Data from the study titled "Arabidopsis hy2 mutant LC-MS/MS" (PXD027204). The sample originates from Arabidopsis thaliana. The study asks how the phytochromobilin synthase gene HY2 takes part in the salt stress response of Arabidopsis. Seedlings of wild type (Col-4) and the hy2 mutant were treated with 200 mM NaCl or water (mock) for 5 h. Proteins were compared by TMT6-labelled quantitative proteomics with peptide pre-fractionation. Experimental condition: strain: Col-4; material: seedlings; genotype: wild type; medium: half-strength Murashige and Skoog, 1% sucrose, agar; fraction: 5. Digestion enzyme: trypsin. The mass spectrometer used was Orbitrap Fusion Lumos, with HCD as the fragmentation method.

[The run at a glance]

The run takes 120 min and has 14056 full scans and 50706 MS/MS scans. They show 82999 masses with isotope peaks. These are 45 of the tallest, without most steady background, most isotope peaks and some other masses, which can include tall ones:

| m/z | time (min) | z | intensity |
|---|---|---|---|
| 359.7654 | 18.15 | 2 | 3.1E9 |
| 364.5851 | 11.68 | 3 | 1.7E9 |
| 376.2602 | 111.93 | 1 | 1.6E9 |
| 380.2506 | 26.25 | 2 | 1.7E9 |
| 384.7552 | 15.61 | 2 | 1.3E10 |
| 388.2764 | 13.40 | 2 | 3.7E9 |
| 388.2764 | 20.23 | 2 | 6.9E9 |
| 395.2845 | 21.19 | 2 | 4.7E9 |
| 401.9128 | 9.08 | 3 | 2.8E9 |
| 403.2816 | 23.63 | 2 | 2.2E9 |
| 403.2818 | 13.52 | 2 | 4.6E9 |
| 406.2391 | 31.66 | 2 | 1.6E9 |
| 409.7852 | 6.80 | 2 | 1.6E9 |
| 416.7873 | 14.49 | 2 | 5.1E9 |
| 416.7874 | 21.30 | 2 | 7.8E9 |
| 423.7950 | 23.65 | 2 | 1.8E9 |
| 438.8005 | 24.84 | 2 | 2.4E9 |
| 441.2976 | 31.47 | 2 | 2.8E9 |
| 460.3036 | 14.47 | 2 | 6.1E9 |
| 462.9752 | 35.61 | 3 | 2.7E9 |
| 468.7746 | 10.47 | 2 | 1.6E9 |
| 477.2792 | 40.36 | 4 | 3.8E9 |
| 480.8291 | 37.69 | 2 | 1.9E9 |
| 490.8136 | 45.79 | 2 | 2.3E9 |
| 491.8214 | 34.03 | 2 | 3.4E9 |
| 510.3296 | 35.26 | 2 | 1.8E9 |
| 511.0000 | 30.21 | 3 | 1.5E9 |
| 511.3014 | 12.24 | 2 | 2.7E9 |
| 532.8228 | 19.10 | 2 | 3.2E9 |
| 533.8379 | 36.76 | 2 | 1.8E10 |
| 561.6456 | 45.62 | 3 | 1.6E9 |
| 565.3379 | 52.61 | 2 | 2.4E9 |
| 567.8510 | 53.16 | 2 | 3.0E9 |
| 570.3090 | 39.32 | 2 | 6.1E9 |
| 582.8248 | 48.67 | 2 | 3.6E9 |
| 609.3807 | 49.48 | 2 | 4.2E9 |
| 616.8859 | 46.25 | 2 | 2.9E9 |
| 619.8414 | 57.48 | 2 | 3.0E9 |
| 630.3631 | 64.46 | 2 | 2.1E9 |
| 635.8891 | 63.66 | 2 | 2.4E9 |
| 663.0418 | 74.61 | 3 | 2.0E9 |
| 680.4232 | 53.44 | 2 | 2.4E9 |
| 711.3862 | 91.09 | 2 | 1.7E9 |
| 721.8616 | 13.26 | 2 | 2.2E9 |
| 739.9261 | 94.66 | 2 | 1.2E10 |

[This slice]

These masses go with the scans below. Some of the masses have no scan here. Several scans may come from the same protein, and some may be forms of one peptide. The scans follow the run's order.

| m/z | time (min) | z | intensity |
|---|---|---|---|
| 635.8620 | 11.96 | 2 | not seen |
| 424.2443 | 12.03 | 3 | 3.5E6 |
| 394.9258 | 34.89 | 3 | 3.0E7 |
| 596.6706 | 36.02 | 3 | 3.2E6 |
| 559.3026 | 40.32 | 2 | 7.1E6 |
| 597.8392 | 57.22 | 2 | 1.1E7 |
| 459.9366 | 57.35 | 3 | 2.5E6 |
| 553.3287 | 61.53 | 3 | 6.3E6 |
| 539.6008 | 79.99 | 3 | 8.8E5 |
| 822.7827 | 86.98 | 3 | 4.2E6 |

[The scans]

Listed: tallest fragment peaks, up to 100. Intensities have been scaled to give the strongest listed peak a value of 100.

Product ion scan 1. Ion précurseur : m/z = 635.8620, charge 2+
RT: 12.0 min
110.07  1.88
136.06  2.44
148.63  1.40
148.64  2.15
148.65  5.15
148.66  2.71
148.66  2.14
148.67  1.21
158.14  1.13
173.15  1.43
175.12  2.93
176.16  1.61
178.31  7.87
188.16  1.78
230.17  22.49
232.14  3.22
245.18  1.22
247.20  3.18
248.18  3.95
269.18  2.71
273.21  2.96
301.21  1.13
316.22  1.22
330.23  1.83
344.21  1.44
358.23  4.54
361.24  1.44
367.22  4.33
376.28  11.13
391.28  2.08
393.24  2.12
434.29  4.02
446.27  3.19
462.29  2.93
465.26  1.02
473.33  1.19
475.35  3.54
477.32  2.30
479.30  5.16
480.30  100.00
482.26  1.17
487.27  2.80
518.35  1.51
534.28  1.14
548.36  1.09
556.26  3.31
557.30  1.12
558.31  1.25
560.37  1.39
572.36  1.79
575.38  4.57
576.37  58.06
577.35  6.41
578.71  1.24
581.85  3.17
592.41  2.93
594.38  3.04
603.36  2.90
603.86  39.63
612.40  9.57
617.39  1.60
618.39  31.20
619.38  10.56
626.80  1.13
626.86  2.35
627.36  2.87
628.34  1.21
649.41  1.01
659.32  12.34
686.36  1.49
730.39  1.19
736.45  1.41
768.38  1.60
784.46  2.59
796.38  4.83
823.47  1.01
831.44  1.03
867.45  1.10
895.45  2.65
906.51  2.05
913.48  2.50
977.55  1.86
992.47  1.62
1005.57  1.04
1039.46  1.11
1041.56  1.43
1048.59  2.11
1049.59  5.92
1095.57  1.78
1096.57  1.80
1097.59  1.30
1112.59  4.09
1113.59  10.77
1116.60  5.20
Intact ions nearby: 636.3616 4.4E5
First choice: [TMT6plex]-QEGDHVK[TMT6plex] - 90%
Fragment annotation:
* 376.28 = y1
* 475.35 = y2
* 612.40 = y3
* 784.46 = y5
* 358.23 = b1
* 487.27 = b2
* 659.32 = b4
* 796.38 = b5
* 895.45 = b6
* 330.23 = a1
* 768.38 = a5
* 867.45 = a6
* 626.86 = prec-H2O++
* 627.36 = prec-NH3++
* 110.07 = imm. H
* 230.17 = whole tag

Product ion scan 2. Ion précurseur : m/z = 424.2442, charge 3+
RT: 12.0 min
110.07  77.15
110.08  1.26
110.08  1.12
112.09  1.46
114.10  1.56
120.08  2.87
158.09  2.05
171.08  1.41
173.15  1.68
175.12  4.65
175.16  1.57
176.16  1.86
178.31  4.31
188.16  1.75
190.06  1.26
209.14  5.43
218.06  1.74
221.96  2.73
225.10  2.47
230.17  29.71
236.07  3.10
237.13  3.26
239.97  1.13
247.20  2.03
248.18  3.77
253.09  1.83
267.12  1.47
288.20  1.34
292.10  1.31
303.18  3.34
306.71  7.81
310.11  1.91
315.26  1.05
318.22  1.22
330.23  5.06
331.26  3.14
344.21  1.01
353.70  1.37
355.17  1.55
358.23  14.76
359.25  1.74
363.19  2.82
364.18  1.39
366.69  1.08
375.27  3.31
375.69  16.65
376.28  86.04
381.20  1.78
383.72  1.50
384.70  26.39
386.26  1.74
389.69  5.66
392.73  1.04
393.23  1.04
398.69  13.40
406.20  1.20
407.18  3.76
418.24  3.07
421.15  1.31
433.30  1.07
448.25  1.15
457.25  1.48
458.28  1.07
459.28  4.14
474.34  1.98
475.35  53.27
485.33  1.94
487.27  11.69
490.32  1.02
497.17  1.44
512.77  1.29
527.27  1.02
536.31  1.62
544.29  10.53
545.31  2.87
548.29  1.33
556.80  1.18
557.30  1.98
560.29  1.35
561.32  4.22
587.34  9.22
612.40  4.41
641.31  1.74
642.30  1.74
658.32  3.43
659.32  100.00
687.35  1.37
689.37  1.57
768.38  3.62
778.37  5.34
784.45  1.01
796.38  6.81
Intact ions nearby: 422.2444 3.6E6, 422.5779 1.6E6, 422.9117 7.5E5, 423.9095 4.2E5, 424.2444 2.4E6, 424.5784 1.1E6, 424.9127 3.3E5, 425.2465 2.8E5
The same neutral mass as scan 1, at another charge and at about the same time. The peaks in common include scan 1's b1, b2, b4, b5, y1, y2, y3 and y5.
First choice: [TMT6plex]-QEGDHVK[TMT6plex] - 99%
Fragment annotation:
* 376.28 = y1
* 475.35 = y2
* 612.40 = y3
* 306.71 = y3++
* 784.45 = y5
* 392.73 = y5++
* 457.25 = y6++
* 358.23 = b1
* 487.27 = b2
* 544.29 = b3
* 659.32 = b4
* 796.38 = b5
* 398.69 = b5++
* 359.25 = y1-NH3
* 383.72 = y5-H2O++
* 448.25 = y6-H2O++
* 527.27 = b3-NH3
* 641.31 = b4-H2O
* 642.30 = b4-NH3
* 778.37 = b5-H2O
* 389.69 = b5-H2O++
* 330.23 = a1
* 459.28 = a2
* 768.38 = a5
* 418.24 = prec-H2O+++
* 209.14 = internal HV-CO
* 225.10 = internal DH-CO
* 237.13 = internal HV
* 253.09 = internal DH
* 310.11 = internal GDH
* 110.07 = imm. H
* 230.17 = whole tag
* 393.23 = y5++ isotope

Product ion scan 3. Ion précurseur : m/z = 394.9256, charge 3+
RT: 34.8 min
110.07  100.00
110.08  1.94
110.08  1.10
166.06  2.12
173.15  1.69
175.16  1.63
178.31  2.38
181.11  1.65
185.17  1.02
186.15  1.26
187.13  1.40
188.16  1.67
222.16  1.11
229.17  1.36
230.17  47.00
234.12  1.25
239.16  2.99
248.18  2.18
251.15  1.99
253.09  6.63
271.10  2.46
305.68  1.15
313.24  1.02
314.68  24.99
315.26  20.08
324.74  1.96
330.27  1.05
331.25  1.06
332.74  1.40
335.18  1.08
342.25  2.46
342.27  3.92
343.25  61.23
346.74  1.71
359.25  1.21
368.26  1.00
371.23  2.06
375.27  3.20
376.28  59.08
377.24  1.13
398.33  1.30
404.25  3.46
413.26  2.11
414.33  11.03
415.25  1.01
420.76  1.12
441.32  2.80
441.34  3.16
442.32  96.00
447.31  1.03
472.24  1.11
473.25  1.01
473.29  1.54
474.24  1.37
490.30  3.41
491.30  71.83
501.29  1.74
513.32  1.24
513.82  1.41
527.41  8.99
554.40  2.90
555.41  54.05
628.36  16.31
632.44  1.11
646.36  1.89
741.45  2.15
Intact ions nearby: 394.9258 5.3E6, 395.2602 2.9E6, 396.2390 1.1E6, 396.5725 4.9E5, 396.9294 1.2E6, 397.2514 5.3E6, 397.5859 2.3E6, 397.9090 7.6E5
First choice: none found

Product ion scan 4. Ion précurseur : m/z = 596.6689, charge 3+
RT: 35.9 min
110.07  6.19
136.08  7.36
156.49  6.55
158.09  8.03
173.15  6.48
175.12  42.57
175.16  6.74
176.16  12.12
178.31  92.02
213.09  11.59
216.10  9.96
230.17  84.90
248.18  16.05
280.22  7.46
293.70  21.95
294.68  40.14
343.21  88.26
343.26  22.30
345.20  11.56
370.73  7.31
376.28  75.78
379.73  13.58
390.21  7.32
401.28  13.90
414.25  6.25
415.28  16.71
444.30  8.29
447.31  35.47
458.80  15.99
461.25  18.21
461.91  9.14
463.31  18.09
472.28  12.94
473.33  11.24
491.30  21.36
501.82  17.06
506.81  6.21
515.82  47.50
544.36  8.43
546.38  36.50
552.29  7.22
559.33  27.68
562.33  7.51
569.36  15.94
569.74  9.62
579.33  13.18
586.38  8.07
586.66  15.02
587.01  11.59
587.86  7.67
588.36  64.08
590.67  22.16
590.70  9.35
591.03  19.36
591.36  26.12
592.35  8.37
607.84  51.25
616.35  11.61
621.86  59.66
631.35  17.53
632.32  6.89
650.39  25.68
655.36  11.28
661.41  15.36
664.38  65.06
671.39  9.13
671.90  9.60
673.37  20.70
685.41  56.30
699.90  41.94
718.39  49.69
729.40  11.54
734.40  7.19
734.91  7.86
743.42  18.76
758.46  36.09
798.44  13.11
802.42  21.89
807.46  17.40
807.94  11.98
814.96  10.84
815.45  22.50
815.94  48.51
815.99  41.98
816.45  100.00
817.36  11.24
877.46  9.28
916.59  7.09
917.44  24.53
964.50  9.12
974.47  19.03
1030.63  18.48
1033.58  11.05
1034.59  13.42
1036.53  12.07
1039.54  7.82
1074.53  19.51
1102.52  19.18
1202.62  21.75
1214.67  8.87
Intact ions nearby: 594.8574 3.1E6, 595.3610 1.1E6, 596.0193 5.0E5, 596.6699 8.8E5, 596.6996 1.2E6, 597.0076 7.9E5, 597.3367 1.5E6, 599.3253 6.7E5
First choice: [TMT6plex]-LSRPGSGSVSGLASQR - 99%
Fragment annotation:
* 175.12 = y1
* 390.21 = y3
* 461.25 = y4
* 631.35 = y6
* 718.39 = y7
* 1202.62 = y13
* 343.26 = b1
* 293.70 = b3++
* 370.73 = b5++
* 414.25 = b6++
* 579.33 = b10++
* 1214.67 = b11
* 607.84 = b11++
* 664.38 = b12++
* 699.90 = b13++
* 743.42 = b14++
* 158.09 = y1-NH3
* 569.36 = b3-NH3
* 798.44 = b15-H2O++
* 590.67 = prec-H2O+++
* 230.17 = whole tag
Probably co-isolated: [TMT6plex]-TLDGGEDGQPPDK[TMT6plex]/3 at m/z 596.31, with y1 376.28, b2 444.30, y2 491.30, b3 559.33, y3 588.36, b4 616.35, b5 673.37, y4 685.41, b6 802.42, b7 917.44, b8 974.47, b9 1102.52

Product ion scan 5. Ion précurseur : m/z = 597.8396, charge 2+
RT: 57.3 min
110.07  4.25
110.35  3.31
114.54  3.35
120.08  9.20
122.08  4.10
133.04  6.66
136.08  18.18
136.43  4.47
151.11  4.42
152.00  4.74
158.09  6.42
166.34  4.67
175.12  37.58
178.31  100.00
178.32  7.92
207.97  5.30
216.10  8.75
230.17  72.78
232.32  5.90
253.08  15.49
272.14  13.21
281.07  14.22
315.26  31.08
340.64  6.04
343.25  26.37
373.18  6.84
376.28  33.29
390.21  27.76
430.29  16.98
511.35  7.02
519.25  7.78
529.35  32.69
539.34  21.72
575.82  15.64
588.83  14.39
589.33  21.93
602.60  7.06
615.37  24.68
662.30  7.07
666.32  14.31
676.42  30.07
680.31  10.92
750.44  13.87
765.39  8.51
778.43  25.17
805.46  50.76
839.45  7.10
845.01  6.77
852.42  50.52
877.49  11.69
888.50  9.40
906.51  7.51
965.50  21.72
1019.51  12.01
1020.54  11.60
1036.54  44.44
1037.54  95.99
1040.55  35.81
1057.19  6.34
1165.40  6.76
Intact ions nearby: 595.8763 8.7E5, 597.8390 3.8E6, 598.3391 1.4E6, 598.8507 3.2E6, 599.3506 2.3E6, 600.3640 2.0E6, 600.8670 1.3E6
First choice: [TMT6plex]-ISVFETNR - 99%
Fragment annotation:
* 175.12 = y1
* 390.21 = y3
* 519.25 = y4
* 666.32 = y5
* 765.39 = y6
* 852.42 = y7
* 343.25 = b1
* 430.29 = b2
* 529.35 = b3
* 676.42 = b4
* 805.46 = b5
* 906.51 = b6
* 158.09 = y1-NH3
* 272.14 = y2-NH3
* 373.18 = y3-NH3
* 511.35 = b3-H2O
* 888.50 = b6-H2O
* 315.26 = a1
* 588.83 = prec-H2O++
* 120.08 = imm. F
* 230.17 = whole tag

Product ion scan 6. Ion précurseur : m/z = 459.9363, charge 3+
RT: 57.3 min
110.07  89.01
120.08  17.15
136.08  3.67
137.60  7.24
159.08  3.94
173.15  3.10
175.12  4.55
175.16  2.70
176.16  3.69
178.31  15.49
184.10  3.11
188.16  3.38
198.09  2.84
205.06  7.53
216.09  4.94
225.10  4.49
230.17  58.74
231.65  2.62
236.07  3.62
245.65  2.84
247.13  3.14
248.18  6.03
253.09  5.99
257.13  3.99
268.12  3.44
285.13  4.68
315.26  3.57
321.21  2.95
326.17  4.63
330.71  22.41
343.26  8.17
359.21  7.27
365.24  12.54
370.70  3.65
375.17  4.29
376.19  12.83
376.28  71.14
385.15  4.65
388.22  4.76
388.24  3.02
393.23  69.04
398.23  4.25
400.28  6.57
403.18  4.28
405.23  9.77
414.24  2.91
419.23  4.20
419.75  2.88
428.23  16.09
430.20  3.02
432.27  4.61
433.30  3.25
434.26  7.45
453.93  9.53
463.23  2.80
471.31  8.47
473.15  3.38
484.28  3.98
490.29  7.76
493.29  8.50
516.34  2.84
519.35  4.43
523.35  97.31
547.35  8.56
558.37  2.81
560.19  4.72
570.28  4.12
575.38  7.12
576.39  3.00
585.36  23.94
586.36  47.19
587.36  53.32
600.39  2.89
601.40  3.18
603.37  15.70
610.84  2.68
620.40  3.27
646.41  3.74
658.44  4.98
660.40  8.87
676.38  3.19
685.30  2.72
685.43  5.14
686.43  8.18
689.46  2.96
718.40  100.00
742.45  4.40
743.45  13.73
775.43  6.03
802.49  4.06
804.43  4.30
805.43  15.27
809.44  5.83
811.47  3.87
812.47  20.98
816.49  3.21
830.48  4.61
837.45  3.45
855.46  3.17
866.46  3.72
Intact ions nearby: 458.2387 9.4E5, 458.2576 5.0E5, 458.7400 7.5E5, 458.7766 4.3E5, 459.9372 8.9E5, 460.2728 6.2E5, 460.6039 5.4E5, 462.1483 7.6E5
First choice: [TMT6plex]-YPLDHFK[TMT6plex] - 99%
Fragment annotation:
* 376.28 = y1
* 523.35 = y2
* 660.40 = y3
* 330.71 = y3++
* 775.43 = y4
* 388.22 = y4++
* 493.29 = y6++
* 393.23 = b1
* 490.29 = b2
* 603.37 = b3
* 718.40 = b4
* 855.46 = b5
* 428.23 = b5++
* 484.28 = y6-H2O++
* 585.36 = b3-H2O
* 837.45 = b5-H2O
* 419.23 = b5-H2O++
* 365.24 = a1
* 575.38 = a3
* 453.93 = prec-H2O+++
* 225.10 = internal DH-CO
* 253.09 = internal DH
* 285.13 = internal HF
* 326.17 = internal PLD
* 463.23 = internal PLDH
* 110.07 = imm. H
* 120.08 = imm. F
* 136.08 = imm. Y
* 230.17 = whole tag

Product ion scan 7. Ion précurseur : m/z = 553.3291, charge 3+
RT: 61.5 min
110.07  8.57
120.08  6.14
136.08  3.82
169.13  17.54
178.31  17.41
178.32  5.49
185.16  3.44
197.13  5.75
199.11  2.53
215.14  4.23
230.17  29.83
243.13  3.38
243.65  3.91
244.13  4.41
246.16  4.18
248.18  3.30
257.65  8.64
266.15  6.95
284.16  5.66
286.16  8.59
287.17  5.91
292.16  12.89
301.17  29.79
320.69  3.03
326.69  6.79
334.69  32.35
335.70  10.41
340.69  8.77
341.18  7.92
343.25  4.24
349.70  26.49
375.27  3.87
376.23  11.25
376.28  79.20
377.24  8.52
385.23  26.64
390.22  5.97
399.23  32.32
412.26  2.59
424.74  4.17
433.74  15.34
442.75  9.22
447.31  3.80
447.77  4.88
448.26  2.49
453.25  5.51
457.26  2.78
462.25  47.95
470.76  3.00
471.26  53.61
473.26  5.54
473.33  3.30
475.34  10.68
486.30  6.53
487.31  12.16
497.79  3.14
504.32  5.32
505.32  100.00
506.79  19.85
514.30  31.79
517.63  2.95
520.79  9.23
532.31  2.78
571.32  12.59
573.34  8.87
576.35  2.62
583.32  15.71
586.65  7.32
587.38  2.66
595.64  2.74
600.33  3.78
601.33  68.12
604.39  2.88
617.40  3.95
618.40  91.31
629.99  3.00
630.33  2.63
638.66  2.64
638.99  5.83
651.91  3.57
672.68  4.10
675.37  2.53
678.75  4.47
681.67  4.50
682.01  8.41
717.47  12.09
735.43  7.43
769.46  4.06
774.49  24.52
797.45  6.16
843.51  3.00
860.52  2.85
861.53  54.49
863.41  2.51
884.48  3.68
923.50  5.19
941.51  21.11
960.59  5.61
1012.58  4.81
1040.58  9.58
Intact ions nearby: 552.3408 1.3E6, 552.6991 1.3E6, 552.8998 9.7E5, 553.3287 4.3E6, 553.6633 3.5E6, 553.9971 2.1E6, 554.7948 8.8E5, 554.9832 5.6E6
First choice: [TMT6plex]-FHSPVSGVIEK[TMT6plex] - 99%
Fragment annotation:
* 376.28 = y1
* 505.32 = y2
* 618.40 = y3
* 717.47 = y4
* 774.49 = y5
* 861.53 = y6
* 960.59 = y7
* 377.24 = b1
* 514.30 = b2
* 257.65 = b2++
* 601.33 = b3
* 301.17 = b3++
* 349.70 = b4++
* 797.45 = b5
* 399.23 = b5++
* 884.48 = b6
* 442.75 = b6++
* 941.51 = b7
* 471.26 = b7++
* 1040.58 = b8
* 520.79 = b8++
* 487.31 = y2-H2O
* 843.51 = y6-H2O
* 583.32 = b3-H2O
* 292.16 = b3-H2O++
* 340.69 = b4-H2O++
* 390.22 = b5-H2O++
* 433.74 = b6-H2O++
* 923.50 = b7-H2O
* 462.25 = b7-H2O++
* 486.30 = a2
* 573.34 = a3
* 769.46 = a5
* 1012.58 = a8
* 169.13 = internal PV-CO
* 197.13 = internal PV
* 215.14 = internal IE-CO
* 243.13 = internal IE
* 244.13 = internal VSG
* 266.15 = internal SPV-H2O
* 284.16 = internal SPV
* 341.18 = internal PVSG
* 110.07 = imm. H
* 120.08 = imm. F
* 230.17 = whole tag

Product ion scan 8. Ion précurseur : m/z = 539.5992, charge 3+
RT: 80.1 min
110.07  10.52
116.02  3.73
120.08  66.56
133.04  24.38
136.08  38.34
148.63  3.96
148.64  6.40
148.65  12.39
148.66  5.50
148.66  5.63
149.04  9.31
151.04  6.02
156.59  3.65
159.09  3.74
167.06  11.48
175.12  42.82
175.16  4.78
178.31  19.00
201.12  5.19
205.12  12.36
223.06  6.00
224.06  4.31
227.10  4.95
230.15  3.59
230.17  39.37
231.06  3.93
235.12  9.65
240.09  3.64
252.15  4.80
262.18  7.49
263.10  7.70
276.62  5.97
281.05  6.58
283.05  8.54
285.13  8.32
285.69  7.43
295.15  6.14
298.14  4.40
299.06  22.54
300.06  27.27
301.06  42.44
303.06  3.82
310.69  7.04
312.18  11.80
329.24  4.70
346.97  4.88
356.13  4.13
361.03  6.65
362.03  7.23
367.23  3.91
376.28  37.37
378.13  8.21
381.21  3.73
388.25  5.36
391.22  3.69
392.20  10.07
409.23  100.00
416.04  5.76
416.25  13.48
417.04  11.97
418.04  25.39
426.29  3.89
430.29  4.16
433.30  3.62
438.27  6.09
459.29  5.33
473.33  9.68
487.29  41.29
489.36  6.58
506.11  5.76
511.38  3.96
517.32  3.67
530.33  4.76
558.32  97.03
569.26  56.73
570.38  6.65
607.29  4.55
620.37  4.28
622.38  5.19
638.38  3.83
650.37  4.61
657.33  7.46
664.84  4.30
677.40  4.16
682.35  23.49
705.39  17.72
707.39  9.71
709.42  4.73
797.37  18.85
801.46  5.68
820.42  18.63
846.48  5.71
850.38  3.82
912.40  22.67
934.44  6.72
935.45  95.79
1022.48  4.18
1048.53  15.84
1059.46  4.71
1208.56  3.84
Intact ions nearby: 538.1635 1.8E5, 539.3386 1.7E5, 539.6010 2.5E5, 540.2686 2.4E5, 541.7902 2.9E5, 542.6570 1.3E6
First choice: [TMT6plex]-WAAFDDLC[Carbamidomethyl]PHR - 99%
Fragment annotation:
* 175.12 = y1
* 312.18 = y2
* 156.59 = y2++
* 409.23 = y3
* 205.12 = y3++
* 569.26 = y4
* 285.13 = y4++
* 682.35 = y5
* 797.37 = y6
* 912.40 = y7
* 1059.46 = y8
* 416.25 = b1
* 487.29 = b2
* 558.32 = b3
* 705.39 = b4
* 820.42 = b5
* 935.45 = b6
* 1048.53 = b7
* 1208.56 = b8
* 295.15 = y2-NH3
* 391.22 = y3-H2O
* 392.20 = y3-NH3
* 276.62 = y4-NH3++
* 388.25 = a1
* 459.29 = a2
* 530.33 = a3
* 677.40 = a4
* 231.06 = internal DD
* 235.12 = internal PH
* 263.10 = internal FD
* 378.13 = internal FDD
* 110.07 = imm. H
* 120.08 = imm. F
* 133.04 = imm. C(cam)
* 159.09 = imm. W
* 230.17 = whole tag

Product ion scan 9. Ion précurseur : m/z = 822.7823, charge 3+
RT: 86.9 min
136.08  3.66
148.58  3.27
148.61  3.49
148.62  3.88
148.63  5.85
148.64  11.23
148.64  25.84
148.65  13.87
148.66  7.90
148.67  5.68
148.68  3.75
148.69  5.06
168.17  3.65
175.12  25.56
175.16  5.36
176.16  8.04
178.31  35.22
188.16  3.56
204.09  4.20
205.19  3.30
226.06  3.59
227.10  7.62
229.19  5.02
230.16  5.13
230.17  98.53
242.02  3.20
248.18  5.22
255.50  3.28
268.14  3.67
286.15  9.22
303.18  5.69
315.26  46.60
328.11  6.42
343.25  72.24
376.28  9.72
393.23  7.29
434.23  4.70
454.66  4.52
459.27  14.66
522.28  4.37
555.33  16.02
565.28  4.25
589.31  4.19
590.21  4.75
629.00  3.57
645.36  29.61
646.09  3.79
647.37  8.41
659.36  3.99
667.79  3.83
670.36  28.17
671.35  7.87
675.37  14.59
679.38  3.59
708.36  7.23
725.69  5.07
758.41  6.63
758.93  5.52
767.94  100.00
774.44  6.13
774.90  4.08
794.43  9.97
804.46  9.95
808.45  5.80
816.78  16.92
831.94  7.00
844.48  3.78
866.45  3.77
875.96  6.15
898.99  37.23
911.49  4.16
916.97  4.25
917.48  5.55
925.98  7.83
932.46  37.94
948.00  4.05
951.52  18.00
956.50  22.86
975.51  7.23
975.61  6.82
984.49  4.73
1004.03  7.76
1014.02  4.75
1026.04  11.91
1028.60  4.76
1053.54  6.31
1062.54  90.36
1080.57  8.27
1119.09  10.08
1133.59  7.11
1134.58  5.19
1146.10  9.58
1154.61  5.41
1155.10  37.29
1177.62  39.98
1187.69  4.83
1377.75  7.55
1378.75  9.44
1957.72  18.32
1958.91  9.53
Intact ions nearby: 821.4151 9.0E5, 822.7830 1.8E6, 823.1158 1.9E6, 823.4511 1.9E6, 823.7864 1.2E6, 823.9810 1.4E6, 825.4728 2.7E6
First choice: [TMT6plex]-LPDDFDK[TMT6plex]PEFSTVTIQR - 99%
Fragment annotation:
* 175.12 = y1
* 303.18 = y2
* 804.46 = y7
* 951.52 = y8
* 1080.57 = y9
* 1177.62 = y10
* 589.31 = y10++
* 767.94 = y11++
* 898.99 = y13++
* 956.50 = y14++
* 1014.02 = y15++
* 1062.54 = y16++
* 343.25 = b1
* 555.33 = b3
* 670.36 = b4
* 932.46 = b6
* 645.36 = b7++
* 758.41 = b9++
* 831.94 = b10++
* 925.98 = b12++
* 975.51 = b13++
* 1026.04 = b14++
* 286.15 = y2-NH3
* 758.93 = y11-H2O++
* 948.00 = y14-NH3++
* 1053.54 = y16-H2O++
* 866.45 = b11-H2O++
* 916.97 = b12-H2O++
* 917.48 = b12-NH3++
* 315.26 = a1
* 816.78 = prec-H2O+++
* 227.10 = internal PE
* 328.11 = internal PDD
* 590.21 = internal PDDFD
* 230.17 = whole tag

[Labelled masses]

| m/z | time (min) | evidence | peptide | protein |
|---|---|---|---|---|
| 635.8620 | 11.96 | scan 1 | [TMT6plex]-QEGDHVK[TMT6plex] | PSD3 |
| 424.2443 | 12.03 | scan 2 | [TMT6plex]-QEGDHVK[TMT6plex] | PSD3 |
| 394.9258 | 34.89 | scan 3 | no label | - |
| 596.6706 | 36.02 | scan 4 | [TMT6plex]-LSRPGSGSVSGLASQR | PSD3 |
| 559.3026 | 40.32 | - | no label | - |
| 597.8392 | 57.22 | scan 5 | [TMT6plex]-ISVFETNR | PSD3 |
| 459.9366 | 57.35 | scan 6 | [TMT6plex]-YPLDHFK[TMT6plex] | PSD3 |
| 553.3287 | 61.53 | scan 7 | [TMT6plex]-FHSPVSGVIEK[TMT6plex] | PSD3 |
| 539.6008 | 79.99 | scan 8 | [TMT6plex]-WAAFDDLC[Carbamidomethyl]PHR | PAO |
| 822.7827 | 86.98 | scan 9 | [TMT6plex]-LPDDFDK[TMT6plex]PEFSTVTIQR | PAO |

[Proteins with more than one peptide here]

- Scans 1, 2, 4, 5, 6 and 7: 5 peptides of Phosphatidylserine decarboxylase proenzyme 3 (PSD3, A4GNA8). These scans cover residues 30-45, 113-120, 405-411, 497-507 and 567-573 of its 635 residues.
- Scans 8 and 9: 2 peptides of Pheophorbide a oxygenase, chloroplastic (PAO, Q9FYC2). These scans cover residues 123-133 and 218-234 of its 537 residues.